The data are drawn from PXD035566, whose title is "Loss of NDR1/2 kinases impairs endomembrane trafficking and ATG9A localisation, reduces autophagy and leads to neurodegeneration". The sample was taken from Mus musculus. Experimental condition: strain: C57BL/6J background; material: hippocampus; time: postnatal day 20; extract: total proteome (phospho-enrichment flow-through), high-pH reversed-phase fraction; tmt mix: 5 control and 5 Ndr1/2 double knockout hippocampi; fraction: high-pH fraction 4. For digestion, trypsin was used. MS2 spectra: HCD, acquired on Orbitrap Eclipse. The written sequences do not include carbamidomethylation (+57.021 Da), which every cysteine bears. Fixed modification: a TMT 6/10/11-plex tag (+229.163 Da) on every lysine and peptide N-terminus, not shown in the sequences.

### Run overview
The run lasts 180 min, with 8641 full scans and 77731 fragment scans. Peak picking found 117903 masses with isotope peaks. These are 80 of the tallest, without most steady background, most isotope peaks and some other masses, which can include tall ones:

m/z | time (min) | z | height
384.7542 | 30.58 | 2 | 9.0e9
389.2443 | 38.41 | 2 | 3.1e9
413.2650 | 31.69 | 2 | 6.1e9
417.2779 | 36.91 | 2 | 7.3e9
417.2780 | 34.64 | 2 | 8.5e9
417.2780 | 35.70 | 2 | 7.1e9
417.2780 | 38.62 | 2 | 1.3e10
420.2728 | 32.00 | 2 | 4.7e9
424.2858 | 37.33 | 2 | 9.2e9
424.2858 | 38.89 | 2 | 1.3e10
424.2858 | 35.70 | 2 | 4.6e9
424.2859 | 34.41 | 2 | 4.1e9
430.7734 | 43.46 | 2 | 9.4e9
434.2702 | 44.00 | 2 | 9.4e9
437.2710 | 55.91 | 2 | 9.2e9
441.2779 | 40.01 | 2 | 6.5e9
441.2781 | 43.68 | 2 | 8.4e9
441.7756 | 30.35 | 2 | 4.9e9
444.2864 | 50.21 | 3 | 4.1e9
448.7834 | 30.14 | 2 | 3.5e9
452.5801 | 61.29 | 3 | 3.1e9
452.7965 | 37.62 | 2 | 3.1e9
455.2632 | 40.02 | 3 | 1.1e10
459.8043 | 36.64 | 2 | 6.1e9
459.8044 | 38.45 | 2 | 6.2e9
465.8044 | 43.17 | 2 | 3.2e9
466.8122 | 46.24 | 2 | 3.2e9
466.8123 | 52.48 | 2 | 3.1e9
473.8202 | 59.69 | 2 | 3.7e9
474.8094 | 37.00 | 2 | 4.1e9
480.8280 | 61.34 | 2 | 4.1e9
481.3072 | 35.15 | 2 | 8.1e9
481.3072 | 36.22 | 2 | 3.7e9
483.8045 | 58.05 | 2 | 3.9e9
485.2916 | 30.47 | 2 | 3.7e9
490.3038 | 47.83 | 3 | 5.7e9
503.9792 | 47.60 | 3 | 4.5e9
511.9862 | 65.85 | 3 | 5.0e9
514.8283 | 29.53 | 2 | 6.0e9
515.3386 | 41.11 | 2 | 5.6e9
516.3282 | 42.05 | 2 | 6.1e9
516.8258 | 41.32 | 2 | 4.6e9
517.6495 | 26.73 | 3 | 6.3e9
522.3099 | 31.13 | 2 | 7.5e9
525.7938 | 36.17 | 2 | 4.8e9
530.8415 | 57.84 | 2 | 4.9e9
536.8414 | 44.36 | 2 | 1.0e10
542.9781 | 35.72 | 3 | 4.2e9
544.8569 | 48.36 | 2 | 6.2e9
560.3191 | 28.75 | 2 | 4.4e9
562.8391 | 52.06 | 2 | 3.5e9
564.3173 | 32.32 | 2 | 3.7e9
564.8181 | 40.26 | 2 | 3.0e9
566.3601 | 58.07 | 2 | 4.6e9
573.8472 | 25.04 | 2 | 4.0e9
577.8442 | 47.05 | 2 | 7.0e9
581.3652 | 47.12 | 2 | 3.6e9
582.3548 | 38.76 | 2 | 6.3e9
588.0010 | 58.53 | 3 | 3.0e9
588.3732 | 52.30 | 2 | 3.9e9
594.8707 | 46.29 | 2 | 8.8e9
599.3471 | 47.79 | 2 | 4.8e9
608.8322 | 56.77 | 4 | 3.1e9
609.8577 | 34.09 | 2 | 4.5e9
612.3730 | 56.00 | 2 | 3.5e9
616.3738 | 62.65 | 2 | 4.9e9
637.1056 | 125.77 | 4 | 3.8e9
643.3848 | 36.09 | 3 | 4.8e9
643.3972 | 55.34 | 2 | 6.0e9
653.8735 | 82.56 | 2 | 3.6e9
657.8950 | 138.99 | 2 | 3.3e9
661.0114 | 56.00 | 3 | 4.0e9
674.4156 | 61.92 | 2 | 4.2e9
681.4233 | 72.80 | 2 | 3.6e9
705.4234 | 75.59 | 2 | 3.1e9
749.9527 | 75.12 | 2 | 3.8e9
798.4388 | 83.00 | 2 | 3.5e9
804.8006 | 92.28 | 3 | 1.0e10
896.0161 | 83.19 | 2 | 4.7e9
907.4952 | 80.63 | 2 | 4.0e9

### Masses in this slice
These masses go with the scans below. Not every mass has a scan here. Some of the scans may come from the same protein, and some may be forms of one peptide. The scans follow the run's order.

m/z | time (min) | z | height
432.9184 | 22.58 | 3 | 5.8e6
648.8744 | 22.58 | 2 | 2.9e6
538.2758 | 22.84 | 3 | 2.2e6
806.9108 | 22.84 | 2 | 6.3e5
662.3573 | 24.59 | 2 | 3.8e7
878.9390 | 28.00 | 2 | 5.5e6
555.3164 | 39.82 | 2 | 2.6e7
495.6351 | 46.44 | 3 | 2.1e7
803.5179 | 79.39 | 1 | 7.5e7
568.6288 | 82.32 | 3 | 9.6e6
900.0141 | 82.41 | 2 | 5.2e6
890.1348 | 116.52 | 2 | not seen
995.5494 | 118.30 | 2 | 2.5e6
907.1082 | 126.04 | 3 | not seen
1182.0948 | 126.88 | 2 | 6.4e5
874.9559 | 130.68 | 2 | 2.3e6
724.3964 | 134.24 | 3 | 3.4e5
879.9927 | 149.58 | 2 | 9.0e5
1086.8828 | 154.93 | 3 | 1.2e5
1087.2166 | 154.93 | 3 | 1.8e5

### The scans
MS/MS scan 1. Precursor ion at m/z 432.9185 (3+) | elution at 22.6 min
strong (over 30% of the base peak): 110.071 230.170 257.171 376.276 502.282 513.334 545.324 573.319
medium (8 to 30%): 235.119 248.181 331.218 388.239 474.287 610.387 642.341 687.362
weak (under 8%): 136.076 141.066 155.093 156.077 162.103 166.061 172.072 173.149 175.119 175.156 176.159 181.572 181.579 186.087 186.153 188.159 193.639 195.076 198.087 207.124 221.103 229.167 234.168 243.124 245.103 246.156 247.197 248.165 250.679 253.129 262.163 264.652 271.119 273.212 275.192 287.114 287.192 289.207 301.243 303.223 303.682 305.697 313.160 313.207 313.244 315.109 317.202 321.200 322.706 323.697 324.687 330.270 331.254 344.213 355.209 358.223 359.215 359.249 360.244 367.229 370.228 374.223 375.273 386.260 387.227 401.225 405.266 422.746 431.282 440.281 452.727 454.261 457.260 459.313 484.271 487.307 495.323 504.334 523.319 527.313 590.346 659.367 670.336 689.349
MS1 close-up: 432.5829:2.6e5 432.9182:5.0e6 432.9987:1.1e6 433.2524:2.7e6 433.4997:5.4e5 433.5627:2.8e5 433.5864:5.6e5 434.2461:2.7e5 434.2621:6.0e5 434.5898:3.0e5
Ion assignments: y1 +K = 376.276, y2 +H = 513.334, y2^2+ = 257.171, y3 +P = 610.387, y3^2+ = 305.697, b1 +T = 331.218, b2 +G = 388.239, b3 +N = 502.282, b4 +A = 573.319, b5 +N = 687.362, y1-NH3 = 359.249, y2-H2O = 495.323, b2-H2O = 370.228, b3-H2O = 484.271, b5-NH3 = 670.336, b7-NH3^2+ = 452.727, a1 = 303.223, a2 = 360.244, a3 = 474.287, a4 = 545.324, a5 = 659.367, internal-GN = 172.072, internal-NA = 186.087, internal-PH-CO = 207.124, internal-PH = 235.119, imm H = 110.071, whole tag = 230.170
Match: TGNANPHK
Match confidence: almost certain
Source protein: Voltage-dependent T-type calcium channel subunit alpha (Cacna1i, E9Q7P2)

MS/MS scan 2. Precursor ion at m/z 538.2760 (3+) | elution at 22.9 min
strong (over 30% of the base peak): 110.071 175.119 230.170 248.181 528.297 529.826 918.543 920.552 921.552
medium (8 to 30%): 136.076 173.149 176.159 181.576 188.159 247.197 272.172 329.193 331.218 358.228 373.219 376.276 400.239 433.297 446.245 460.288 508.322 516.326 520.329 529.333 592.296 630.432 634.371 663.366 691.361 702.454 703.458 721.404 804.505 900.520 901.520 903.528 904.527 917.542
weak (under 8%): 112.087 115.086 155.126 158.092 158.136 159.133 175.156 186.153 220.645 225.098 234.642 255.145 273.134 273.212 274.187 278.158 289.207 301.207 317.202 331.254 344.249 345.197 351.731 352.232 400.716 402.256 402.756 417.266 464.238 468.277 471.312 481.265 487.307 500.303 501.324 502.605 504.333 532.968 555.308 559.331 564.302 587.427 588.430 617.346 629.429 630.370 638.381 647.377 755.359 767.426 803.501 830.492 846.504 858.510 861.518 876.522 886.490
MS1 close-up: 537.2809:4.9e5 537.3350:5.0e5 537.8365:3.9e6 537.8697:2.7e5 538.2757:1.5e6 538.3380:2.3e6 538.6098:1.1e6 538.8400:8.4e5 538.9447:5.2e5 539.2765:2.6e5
Ion assignments: y1 +K = 376.276, y2 +G = 433.297, y3 +S = 520.329, y4 +N = 634.371, y5 +S = 721.404, b1 +S = 317.202, b2 +M(ox) = 464.238, b3 +Q = 592.296, b4 +Y = 755.359, y4-NH3 = 617.346, b2-CH4SO = 400.239, b3-CH4SO = 528.297, b4-CH4SO = 691.361, a1 = 289.207, a3 = 564.302, imm H = 110.071, imm Y = 136.076, whole tag = 230.170
Match: SM(ox)QYHSNSGK
Match confidence: almost certain
Source protein: D-aminoacyl-tRNA deacylase 2 (Dtd2, Q8BHA3)

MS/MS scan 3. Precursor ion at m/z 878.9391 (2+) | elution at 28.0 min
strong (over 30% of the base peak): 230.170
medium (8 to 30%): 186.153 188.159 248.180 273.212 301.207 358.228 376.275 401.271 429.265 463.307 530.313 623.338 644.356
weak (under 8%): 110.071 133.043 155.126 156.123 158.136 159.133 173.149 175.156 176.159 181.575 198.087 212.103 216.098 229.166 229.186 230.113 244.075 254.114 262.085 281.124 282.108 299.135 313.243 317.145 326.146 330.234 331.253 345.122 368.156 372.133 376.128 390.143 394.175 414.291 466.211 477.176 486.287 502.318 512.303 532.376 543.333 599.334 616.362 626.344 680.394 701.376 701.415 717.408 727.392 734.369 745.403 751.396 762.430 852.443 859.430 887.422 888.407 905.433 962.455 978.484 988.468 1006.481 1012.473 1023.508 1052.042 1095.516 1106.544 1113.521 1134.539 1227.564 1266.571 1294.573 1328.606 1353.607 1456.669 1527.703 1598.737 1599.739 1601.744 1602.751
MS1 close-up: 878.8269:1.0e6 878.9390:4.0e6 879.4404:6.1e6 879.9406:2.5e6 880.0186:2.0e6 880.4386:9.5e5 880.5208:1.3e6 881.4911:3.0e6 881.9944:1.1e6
Ion assignments: y1 +K = 376.275, y2 +S = 463.307, y3 +C = 623.338, y4 +Q = 751.396, y5 +T = 852.443, y6 +C = 1012.473, y7 +T = 1113.521, y8 +N = 1227.564, y9 +T = 1328.606, y11 +GA = 1456.669, b1 +A = 301.207, b2 +G = 358.228, b3 +A = 429.265, b4 +T = 530.313, b5 +N = 644.356, b6 +T = 745.403, b7 +C = 905.433, b8 +T = 1006.481, b9 +Q = 1134.539, b10 +C = 1294.573, y4-NH3 = 734.369, y7-H2O = 1095.516, b4-H2O = 512.303, b5-H2O = 626.344, b6-H2O = 727.392, b7-H2O = 887.422, b7-NH3 = 888.407, b8-H2O = 988.468, a1 = 273.212, a2 = 330.234, a3 = 401.271, a4 = 502.318, a5 = 616.362, a6 = 717.408, a8 = 978.484, a9 = 1106.544, a10 = 1266.571, internal-TN-H2O = 198.087, internal-TQ-H2O = 212.103, internal-TN = 216.098, internal-TQ = 230.113, internal-TC-H2O = 244.075, internal-TC = 262.085, internal-TNT-H2O = 299.135, internal-TNT = 317.145, internal-CTQ-H2O = 372.133, internal-NTC = 376.128, internal-CTQ = 390.143, internal-TNTC = 477.176, imm C(cam) = 133.043, whole tag = 230.170
Match: AGATNTCTQCSK
Match confidence: almost certain
Source protein: Spermatogenesis-associated protein 2 (Spata2, Q8K004)

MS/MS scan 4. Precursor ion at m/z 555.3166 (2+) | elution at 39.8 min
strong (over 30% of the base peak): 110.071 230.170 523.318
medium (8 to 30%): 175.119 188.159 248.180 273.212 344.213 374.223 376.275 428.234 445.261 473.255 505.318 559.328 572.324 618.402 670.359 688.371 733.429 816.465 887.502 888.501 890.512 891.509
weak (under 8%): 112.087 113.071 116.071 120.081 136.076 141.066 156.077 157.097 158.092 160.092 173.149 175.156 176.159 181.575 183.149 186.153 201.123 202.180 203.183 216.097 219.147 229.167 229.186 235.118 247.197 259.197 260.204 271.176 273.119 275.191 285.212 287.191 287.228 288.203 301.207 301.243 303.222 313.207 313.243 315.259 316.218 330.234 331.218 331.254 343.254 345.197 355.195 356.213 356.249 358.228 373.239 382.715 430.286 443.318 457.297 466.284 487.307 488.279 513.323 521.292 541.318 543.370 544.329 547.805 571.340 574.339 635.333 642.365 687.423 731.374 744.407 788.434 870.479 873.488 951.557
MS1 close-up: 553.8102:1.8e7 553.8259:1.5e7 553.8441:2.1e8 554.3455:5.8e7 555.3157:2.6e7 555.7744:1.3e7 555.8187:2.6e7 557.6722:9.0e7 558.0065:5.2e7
Ion assignments: no ion series assigned
Match: no confident match

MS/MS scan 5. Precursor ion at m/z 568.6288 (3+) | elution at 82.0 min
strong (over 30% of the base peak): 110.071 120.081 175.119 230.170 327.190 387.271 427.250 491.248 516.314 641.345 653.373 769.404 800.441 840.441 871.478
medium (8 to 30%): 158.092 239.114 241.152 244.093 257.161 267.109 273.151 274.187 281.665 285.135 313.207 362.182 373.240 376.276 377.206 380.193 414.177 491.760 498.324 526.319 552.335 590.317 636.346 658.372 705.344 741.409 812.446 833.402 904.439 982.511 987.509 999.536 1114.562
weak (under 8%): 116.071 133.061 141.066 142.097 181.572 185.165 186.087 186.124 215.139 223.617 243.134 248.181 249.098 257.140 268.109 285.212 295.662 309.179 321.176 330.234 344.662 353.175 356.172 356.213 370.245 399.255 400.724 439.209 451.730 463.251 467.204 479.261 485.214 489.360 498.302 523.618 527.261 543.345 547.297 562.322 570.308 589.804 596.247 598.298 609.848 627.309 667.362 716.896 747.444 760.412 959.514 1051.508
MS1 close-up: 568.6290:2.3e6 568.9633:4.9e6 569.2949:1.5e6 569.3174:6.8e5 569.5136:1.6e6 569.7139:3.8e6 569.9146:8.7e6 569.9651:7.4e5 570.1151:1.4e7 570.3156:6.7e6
Ion assignments: y1 +R = 175.119, y2 +V = 274.187, y3 +L = 387.271, y4 +E = 516.314, y5 +H = 653.373, y5^2+ = 327.190, y6 +F = 800.441, y6^2+ = 400.724, y7 +A = 871.478, y8 +Q = 999.536, y9 +D = 1114.562, b1 +M(ox) = 377.206, b2 +N = 491.248, b3 +V = 590.317, b4 +D = 705.344, b5 +Q = 833.402, b6 +A = 904.439, b7 +F = 1051.508, y1-NH3 = 158.092, y2-NH3 = 257.161, y3-NH3 = 370.245, y4-H2O = 498.302, y5-NH3 = 636.346, y8-NH3 = 982.511, y8-NH3^2+ = 491.760, b2-CH4SO = 427.250, b3-CH4SO = 526.319, b4-CH4SO = 641.345, b5-CH4SO = 769.404, b6-CH4SO = 840.441, b7-CH4SO = 987.509, a2 = 463.251, a3 = 562.322, parent-CH4SO^3+ = 547.297, internal-EL-CO = 215.139, internal-HE-CO = 239.114, internal-EL = 243.134, internal-DQ = 244.093, internal-HE-H2O = 249.098, internal-FH-CO = 257.140, internal-HE = 267.109, internal-FH = 285.135, internal-AFH = 356.172, internal-HEL-H2O = 362.182, internal-HEL = 380.193, internal-FHE = 414.177, internal-HELV = 479.261, internal-AFHE = 485.214, internal-FHEL = 527.261, imm H = 110.071, imm F = 120.081, whole tag = 230.170
Match: M(ox)NVDQAFHELVR
Match confidence: almost certain
Source protein: Ras-related protein R-Ras2 (Rras2, P62071)

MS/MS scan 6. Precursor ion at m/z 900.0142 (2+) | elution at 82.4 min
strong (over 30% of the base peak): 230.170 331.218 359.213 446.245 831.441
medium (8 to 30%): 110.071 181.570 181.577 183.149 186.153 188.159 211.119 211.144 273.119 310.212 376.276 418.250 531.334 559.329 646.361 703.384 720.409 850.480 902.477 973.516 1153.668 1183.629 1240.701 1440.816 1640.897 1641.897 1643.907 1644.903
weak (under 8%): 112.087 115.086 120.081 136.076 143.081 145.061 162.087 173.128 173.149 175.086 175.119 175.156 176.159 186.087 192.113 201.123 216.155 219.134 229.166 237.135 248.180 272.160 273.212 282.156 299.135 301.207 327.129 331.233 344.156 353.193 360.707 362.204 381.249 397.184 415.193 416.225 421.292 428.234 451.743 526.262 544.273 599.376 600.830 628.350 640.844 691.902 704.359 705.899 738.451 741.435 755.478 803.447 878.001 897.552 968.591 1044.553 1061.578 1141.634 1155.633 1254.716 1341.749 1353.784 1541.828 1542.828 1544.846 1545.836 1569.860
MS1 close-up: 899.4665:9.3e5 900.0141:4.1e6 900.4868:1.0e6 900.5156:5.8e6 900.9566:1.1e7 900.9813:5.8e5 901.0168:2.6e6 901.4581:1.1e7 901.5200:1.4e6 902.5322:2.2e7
Ion assignments: no ion series assigned
Match: no confident match

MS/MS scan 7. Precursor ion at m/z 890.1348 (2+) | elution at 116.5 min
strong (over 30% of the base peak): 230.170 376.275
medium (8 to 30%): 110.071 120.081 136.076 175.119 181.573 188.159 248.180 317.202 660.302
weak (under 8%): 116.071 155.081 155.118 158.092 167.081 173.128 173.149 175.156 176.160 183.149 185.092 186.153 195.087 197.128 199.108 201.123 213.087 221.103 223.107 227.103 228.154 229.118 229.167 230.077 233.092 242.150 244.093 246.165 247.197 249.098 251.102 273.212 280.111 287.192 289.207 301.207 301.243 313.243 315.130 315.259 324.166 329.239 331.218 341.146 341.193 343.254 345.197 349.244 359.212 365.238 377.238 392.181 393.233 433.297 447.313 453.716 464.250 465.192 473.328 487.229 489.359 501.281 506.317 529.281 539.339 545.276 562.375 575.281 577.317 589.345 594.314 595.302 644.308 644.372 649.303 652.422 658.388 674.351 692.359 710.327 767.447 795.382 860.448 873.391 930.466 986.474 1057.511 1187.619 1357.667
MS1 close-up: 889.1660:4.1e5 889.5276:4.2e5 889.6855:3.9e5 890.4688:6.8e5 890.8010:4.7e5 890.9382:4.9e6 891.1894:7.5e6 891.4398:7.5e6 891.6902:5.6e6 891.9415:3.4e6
Ion assignments: no ion series assigned
Match: none found

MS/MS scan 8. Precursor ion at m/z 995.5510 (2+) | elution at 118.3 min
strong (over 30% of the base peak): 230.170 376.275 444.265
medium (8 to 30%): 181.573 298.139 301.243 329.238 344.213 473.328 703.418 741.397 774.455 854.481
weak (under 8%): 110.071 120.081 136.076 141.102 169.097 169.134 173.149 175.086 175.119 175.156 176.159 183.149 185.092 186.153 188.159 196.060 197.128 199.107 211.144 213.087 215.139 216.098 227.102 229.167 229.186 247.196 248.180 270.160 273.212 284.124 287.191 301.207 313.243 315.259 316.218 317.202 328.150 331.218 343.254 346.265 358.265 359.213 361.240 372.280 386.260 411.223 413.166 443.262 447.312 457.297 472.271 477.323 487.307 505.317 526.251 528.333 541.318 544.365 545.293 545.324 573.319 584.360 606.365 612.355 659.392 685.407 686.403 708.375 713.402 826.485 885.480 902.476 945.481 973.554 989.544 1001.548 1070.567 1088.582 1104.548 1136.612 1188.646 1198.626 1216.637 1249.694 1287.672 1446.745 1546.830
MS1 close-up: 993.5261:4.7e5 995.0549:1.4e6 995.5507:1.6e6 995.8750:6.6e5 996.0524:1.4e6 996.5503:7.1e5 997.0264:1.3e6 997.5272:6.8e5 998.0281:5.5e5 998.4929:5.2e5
Ion assignments: y1 +K = 376.275, y2 +E = 505.317, y3 +T = 606.365, y4 +P = 703.418, y5 +A = 774.455, y7 +SQ = 989.544, y8 +F = 1136.612, y9 +L = 1249.694, y12 +PAE = 1546.830, b1 +V = 329.238, b2 +D = 444.265, b3 +P = 541.318, b4 +A = 612.355, b5 +E = 741.397, b6 +L = 854.481, b7 +F = 1001.548, b8 +S = 1088.582, b9 +Q = 1216.637, b10 +A = 1287.672, y1-H2O = 358.265, y2-H2O = 487.307, y4-H2O = 685.407, y6-NH3 = 885.480, b8-H2O = 1070.567, b9-H2O = 1198.626, a1 = 301.243, a4 = 584.360, a5 = 713.402, a6 = 826.485, a7 = 973.554, a9 = 1188.646, internal-PA-CO = 141.102, internal-PA = 169.097, internal-DP-CO = 185.092, internal-PT = 199.107, internal-DP = 213.087, internal-SQ = 216.098, internal-DPA = 284.124, internal-PAE = 298.139, internal-PTE = 328.150, internal-PAEL = 411.223, internal-DPAE = 413.166, imm F = 120.081, whole tag = 230.170
Match: VDPAELFSQAPTEK
Match confidence: almost certain
Source protein: DNA topoisomerase 3-beta-1 (Top3b, Q9Z321)

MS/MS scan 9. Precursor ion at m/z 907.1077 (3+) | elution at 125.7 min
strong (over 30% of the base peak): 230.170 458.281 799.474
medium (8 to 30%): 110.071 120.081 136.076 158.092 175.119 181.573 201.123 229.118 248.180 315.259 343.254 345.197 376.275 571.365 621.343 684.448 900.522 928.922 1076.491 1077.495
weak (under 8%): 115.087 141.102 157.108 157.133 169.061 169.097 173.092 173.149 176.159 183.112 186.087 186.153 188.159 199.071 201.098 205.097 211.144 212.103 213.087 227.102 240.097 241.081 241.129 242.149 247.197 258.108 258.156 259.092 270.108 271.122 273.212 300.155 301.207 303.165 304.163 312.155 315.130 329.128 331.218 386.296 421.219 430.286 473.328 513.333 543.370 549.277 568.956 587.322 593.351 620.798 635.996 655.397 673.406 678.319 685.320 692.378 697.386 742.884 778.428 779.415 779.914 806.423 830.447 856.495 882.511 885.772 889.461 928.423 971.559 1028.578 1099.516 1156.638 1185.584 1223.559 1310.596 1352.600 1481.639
Ion assignments: y1 +R = 175.119, b1 +L = 343.254, b2 +D = 458.281, b3 +I = 571.365, b4 +L = 684.448, b5 +D = 799.474, b6 +T = 900.522, b7 +A = 971.559, b8 +G = 1028.578, b9 +Q = 1156.638, y1-H2O = 157.108, y1-NH3 = 158.092, b6-H2O = 882.511, a1 = 315.259, a2 = 430.286, a3 = 543.370, internal-GQE = 315.130, imm F = 120.081, imm Y = 136.076, whole tag = 230.170
Match: LDILDTAGQEEFGAM(ox)REQYMR with an M+1 precursor
Match confidence: about even
Alternatives: LDILDTAGQEEFGAMREQYM(ox)R with an M+1 precursor - about even
These differ only in where the modification sits.
Source protein: Ras-related protein R-Ras2 (Rras2, P62071) (or a close relative)

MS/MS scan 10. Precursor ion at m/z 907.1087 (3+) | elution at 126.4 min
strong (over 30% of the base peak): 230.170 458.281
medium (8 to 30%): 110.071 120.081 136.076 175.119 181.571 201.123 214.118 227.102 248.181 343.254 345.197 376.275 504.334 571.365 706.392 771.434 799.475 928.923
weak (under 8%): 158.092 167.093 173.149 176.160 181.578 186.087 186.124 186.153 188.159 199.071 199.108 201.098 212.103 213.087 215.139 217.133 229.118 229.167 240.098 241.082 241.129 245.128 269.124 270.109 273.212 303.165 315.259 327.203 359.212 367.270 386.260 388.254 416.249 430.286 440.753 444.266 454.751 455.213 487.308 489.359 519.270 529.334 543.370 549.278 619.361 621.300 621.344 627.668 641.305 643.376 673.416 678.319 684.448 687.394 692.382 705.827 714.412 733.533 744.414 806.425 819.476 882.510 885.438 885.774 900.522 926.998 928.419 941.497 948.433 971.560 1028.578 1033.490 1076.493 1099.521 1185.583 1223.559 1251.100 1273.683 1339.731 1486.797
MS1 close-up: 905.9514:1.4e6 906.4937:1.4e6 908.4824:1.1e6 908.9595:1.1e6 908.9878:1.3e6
Ion assignments: y1 +R = 175.119, b1 +L = 343.254, b2 +D = 458.281, b3 +I = 571.365, b4 +L = 684.448, b5 +D = 799.475, b6 +T = 900.522, b7 +A = 971.560, b8 +G = 1028.578, y1-NH3 = 158.092, b6-H2O = 882.510, a1 = 315.259, a2 = 430.286, a3 = 543.370, parent-CH4SO^3+ = 885.438, imm F = 120.081, imm Y = 136.076, whole tag = 230.170, parent-CH4SO^3+ isotope = 885.774
Match: LDILDTAGQEEFGAM(ox)REQYMR with an M+1 precursor
Match confidence: about even
Alternatives: LDILDTAGQEEFGAMREQYM(ox)R with an M+1 precursor - about even
These differ only in where the modification sits.
Source protein: Ras-related protein R-Ras2 (Rras2, P62071) (or a close relative)

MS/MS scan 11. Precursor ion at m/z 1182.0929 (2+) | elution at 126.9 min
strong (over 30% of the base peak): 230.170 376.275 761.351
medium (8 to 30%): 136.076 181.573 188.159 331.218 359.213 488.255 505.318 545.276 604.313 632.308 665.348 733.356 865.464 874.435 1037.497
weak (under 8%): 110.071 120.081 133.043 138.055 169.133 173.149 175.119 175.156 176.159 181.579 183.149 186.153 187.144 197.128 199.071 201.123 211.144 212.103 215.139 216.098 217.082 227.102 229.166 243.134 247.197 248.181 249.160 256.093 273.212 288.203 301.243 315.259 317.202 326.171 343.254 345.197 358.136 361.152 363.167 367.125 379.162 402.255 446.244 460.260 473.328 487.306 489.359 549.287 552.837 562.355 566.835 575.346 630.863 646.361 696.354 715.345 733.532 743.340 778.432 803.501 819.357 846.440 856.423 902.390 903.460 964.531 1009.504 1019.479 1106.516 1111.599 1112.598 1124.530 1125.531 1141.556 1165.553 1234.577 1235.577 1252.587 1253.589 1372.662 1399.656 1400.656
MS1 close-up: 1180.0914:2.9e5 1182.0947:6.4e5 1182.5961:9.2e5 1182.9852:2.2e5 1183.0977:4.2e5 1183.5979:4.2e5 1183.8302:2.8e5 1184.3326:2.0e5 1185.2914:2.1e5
Ion assignments: y1 +K = 376.275, y2 +E = 505.318, y3 +C = 665.348, y4 +L = 778.432, y5 +S = 865.464, y6 +V = 964.531, y7 +F = 1111.599, b1 +E = 359.213, b2 +E = 488.255, b3 +G = 545.276, b4 +S = 632.308, b5 +E = 761.351, b6 +L = 874.435, b7 +Y = 1037.497, b8 +S = 1124.530, b9 +Q = 1252.587, b10 +F = 1399.656, y2-H2O = 487.306, b5-H2O = 743.340, b6-H2O = 856.423, b7-H2O = 1019.479, b8-H2O = 1106.516, b9-H2O = 1234.577, a1 = 331.218, a2 = 460.260, a4 = 604.313, a5 = 733.356, a6 = 846.440, a7 = 1009.504, internal-SE-H2O = 199.071, internal-SL = 201.123, internal-EL-CO = 215.139, internal-SQ = 216.098, internal-SE = 217.082, internal-EL = 243.134, internal-SLC = 361.152, internal-SQF = 363.167, internal-YSQ = 379.162, imm F = 120.081, imm C(cam) = 133.043, imm Y = 136.076, whole tag = 230.170, y7 isotope = 1112.598, b8 isotope = 1125.531, b9-H2O isotope = 1235.577, b10 isotope = 1400.656
Match: EEGSELYSQFVSLCEK
Match confidence: almost certain
Source protein: D-aminoacyl-tRNA deacylase 2 (Dtd2, Q8BHA3)

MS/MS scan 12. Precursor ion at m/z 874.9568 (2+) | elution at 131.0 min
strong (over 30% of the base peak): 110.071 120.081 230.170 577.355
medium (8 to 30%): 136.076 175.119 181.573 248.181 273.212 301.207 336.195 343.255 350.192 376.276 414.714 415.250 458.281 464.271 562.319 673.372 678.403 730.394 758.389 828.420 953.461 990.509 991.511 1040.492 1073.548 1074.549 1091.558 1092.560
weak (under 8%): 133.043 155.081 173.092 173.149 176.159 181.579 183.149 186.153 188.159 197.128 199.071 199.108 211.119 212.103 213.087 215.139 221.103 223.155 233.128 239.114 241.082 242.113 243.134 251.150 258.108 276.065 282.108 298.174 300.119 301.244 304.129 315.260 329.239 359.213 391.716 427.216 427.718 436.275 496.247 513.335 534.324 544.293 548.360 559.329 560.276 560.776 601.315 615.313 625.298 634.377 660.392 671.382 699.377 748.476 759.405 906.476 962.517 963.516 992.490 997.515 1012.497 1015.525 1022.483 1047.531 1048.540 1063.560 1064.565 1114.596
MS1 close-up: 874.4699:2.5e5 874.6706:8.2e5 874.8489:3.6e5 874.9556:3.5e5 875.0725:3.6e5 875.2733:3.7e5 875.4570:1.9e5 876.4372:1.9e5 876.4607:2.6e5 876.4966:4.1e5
Ion assignments: y6 = 759.405, b1 +L = 343.255, b2 +D = 458.281, b3 +T = 559.329, b4 +N = 673.372, b5 +G = 730.394, b7 +PY = 990.509, b8 +T = 1091.558, b8-H2O = 1073.548, a1 = 315.260, a7 = 962.517, a8 = 1063.560, imm H = 110.071, imm F = 120.081, imm Y = 136.076, whole tag = 230.170, a7 isotope = 963.516, b7 isotope = 991.511
Match: LDTNGPYTHLIEF
Match confidence: almost certain
Source protein: D-aminoacyl-tRNA deacylase 2 (Dtd2, Q8BHA3)

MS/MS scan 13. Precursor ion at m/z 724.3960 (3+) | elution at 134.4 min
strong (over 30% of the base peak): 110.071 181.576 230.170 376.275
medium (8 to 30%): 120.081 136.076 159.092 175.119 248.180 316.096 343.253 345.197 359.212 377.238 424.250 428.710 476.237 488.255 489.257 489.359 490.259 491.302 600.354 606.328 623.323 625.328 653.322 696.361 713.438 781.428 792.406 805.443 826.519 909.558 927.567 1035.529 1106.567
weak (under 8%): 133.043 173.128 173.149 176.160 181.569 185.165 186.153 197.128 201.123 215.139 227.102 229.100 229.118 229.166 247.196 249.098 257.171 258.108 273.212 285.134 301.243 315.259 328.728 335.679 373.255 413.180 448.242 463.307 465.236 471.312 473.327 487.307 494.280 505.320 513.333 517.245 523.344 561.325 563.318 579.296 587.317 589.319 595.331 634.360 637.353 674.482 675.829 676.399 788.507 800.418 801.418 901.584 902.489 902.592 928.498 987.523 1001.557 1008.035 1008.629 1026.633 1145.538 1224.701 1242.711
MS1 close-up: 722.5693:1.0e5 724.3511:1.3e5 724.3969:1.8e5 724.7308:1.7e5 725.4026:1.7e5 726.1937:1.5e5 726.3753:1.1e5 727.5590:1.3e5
Ion assignments: y1 +K = 376.275, y2 +D = 491.302, y3 +D = 606.328, y4 +W = 792.406, y5^2+ +H = 465.236, y7 +SE = 1145.538, b1 +L = 343.253, b2 +Q = 471.312, b3 +E = 600.354, b4 +L = 713.438, b5 +L = 826.519, b6 +T = 927.567, b7 +V = 1026.633, b9 +SE = 1242.711, b6-H2O = 909.558, b7-H2O = 1008.629, b9-H2O = 1224.701, a1 = 315.259, imm H = 110.071, imm W = 159.092, whole tag = 230.170
Match: LQELLTVSEHWDDK
Match confidence: almost certain
Source protein: Lysine-specific demethylase 5B (Kdm5b, Q80Y84)

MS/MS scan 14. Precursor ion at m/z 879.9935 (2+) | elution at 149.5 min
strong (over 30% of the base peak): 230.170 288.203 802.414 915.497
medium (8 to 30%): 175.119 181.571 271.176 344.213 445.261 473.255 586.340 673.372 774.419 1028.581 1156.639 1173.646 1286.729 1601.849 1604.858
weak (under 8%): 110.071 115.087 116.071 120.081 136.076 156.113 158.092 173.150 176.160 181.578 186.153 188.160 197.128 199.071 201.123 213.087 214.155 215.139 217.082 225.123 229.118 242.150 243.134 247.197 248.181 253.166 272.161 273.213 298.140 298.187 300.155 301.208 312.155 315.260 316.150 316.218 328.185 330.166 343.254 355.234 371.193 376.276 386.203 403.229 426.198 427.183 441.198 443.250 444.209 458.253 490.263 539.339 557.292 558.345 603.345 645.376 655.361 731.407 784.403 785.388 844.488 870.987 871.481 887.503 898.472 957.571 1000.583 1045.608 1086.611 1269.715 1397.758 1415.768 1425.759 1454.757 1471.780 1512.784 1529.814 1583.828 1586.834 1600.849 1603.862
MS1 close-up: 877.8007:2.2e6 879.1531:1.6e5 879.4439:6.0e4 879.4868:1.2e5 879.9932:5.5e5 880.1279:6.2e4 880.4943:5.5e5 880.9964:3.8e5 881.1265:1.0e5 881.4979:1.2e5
Ion assignments: y1 +R = 175.119, y2 +I = 288.203, y3 +D = 403.229, y4 +S = 490.263, y5 +L = 603.345, y6 +Q = 731.407, y7 +L = 844.488, y8 +L = 957.571, y9 +E = 1086.611, y10 +S = 1173.646, y11 +L = 1286.729, y12 +E = 1415.768, b1 +N = 344.213, b2 +E = 473.255, b3 +L = 586.340, b4 +S = 673.372, b5 +E = 802.414, b6 +L = 915.497, b7 +L = 1028.581, b8 +Q = 1156.639, b9 +L = 1269.715, b11 +SD = 1471.780, y1-NH3 = 158.092, y2-NH3 = 271.176, y3-NH3 = 386.203, y12-H2O = 1397.758, b4-H2O = 655.361, b5-H2O = 784.403, b5-NH3 = 785.388, b6-NH3 = 898.472, b11-NH3 = 1454.757, a1 = 316.218, a2 = 445.261, a3 = 558.345, a4 = 645.376, a5 = 774.419, a6 = 887.503, a7 = 1000.583, parent-H2O^2+ = 870.987, parent-NH3^2+ = 871.481, internal-SE-H2O = 199.071, internal-LS = 201.123, internal-LQ-CO = 214.155, internal-EL-CO = 215.139, internal-SE = 217.082, internal-EL-H2O = 225.123, internal-DI = 229.118, internal-LQ = 242.150, internal-EL = 243.134, internal-LSD-H2O = 298.140, internal-ELS-H2O = 312.155, internal-LSD = 316.150, internal-ELS = 330.166, internal-LLQ = 355.234, internal-LSEL = 443.250, internal-QLSD = 444.209, whole tag = 230.170
Match: NELSELLQLSDIR
Match confidence: almost certain
Source protein: T-cell activation inhibitor, mitochondrial (TCAIM, Q66JZ4)

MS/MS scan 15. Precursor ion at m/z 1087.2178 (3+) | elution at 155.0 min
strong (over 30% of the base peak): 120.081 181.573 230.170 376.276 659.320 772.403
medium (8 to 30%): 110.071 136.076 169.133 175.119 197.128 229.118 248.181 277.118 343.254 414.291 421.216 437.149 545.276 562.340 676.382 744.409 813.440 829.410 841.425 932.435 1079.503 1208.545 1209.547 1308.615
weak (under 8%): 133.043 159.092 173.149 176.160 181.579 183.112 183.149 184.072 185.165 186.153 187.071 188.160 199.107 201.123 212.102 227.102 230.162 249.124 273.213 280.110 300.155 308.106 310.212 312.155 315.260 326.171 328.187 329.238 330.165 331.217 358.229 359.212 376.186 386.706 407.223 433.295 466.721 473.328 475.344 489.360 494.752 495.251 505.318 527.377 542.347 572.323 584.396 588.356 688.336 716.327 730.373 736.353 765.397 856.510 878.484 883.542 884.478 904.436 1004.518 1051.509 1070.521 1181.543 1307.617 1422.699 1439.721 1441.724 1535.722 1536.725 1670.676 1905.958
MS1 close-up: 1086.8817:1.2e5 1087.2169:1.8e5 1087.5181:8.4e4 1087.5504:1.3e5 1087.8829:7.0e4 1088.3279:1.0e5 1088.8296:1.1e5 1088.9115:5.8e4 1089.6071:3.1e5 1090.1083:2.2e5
Ion assignments: y1 +K = 376.276, y2 +E = 505.318, y3 +G = 562.340, y4 +N = 676.382, y5 +H = 813.440, y5^2+ = 407.223, y6 +A = 884.478, y11 = 1439.721, b1 +E = 359.212, b3 +GE = 545.276, b4 +N = 659.320, b5 +I = 772.403, b6 +C = 932.435, b7 +F = 1079.503, b8 +E = 1208.545, b9 +V = 1307.617, b11 +LD = 1535.722, y11-NH3 = 1422.699, a1 = 331.217, a5 = 744.409, a6 = 904.436, a7 = 1051.509, internal-LDA = 300.155, internal-VLP = 310.212, internal-VLD = 328.187, internal-FEV = 376.186, internal-CFE = 437.149, imm H = 110.071, imm F = 120.081, imm C(cam) = 133.043, whole tag = 230.170, b8 isotope = 1209.547, b9 isotope = 1308.615, b11 isotope = 1536.725
Match: EGENICFEVLDAVLPVMNNAHNGEK with an M+2 precursor
Match confidence: almost certain
Source protein: DNA topoisomerase 3-beta-1 (Top3b, Q9Z321)

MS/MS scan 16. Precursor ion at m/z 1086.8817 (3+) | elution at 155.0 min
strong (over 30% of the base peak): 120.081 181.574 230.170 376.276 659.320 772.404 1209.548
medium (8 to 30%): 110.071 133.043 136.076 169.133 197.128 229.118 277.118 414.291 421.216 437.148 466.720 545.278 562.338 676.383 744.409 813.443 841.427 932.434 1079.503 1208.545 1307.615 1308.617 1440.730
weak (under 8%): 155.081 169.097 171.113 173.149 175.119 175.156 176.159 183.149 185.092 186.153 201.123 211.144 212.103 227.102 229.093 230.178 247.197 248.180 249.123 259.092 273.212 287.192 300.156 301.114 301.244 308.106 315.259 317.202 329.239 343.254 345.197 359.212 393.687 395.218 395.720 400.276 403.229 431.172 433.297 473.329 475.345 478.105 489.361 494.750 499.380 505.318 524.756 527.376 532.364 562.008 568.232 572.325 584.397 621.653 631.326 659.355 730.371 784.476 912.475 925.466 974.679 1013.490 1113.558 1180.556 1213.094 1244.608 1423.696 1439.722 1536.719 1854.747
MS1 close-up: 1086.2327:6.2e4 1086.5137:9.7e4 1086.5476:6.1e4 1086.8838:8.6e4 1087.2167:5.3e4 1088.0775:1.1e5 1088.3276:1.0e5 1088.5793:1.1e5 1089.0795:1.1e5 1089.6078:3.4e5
Ion assignments: y1 +K = 376.276, y2 +E = 505.318, y3 +G = 562.338, y4 +N = 676.383, y5 +H = 813.443, y11 = 1439.722, b1 +E = 359.212, b3 +GE = 545.278, b4 +N = 659.320, b5 +I = 772.404, b6 +C = 932.434, b7 +F = 1079.503, b8 +E = 1208.545, b9 +V = 1307.615, y4-NH3 = 659.355, a4 = 631.326, a5 = 744.409, a8 = 1180.556, internal-LDA = 300.156, internal-GEN = 301.114, internal-MNNA = 431.172, internal-CFE = 437.148, imm H = 110.071, imm F = 120.081, imm C(cam) = 133.043, whole tag = 230.170, b8 isotope = 1209.548, b9 isotope = 1308.617, y11 isotope = 1440.730
Match: EGENICFEVLDAVLPVMNNAHNGEK with an M+1 precursor
Match confidence: more likely than not
Alternatives: EGENICFEVLDAVLPVMNN(deam)AHNGEK - less likely; EGENICFEVLDAVLPVMN(deam)NAHNGEK - less likely
The 1 Da shift has two readings: isotope or deamidation.
Source protein: DNA topoisomerase 3-beta-1 (Top3b, Q9Z321)

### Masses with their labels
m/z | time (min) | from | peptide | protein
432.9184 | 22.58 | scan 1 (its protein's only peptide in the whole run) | TGNANPHK | Cacna1i (rests on one peptide)
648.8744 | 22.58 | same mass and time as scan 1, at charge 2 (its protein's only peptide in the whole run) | TGNANPHK | Cacna1i (rests on one peptide)
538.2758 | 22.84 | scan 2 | SM(ox)QYHSNSGK | Dtd2
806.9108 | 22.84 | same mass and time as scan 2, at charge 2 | SM(ox)QYHSNSGK | Dtd2
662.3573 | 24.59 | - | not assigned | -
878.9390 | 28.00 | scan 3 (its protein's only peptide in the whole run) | AGATNTCTQCSK | Spata2 (rests on one peptide)
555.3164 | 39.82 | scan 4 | not assigned | -
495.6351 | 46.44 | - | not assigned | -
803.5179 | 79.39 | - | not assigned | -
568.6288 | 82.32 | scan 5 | M(ox)NVDQAFHELVR | Rras2
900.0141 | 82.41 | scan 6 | not assigned | -
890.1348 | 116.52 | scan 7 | not assigned | -
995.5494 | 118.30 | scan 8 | VDPAELFSQAPTEK | Top3b
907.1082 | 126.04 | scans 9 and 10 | LDILDTAGQEEFGAM(ox)REQYMR with an M+1 precursor (site uncertain) | Rras2 (or a close relative)
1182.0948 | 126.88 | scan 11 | EEGSELYSQFVSLCEK | Dtd2
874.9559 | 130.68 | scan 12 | LDTNGPYTHLIEF | Dtd2
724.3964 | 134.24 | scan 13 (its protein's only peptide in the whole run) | LQELLTVSEHWDDK | Kdm5b (rests on one peptide)
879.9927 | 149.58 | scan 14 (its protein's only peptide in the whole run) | NELSELLQLSDIR | TCAIM (rests on one peptide)
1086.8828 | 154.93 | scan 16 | EGENICFEVLDAVLPVMNNAHNGEK with an M+1 precursor (uncertain) | Top3b
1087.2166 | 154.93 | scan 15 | EGENICFEVLDAVLPVMNNAHNGEK with an M+2 precursor | Top3b

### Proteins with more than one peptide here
- Scans 2, 11 and 12: 3 peptides of D-aminoacyl-tRNA deacylase 2 (Dtd2, Q8BHA3). These scans cover residues 103-128 and 156-168 of its 168 residues.
- Scans 5, 9 and 10: 2 peptides of Ras-related protein R-Ras2 (Rras2, P62071). These scans cover residues 64-84 and 162-173 of its 204 residues. 1 of the peptides could also come from a close relative.
- Scans 8, 15 and 16: 2 peptides of DNA topoisomerase 3-beta-1 (Top3b, Q9Z321). These scans cover residues 76-89 and 121-145 of its 862 residues.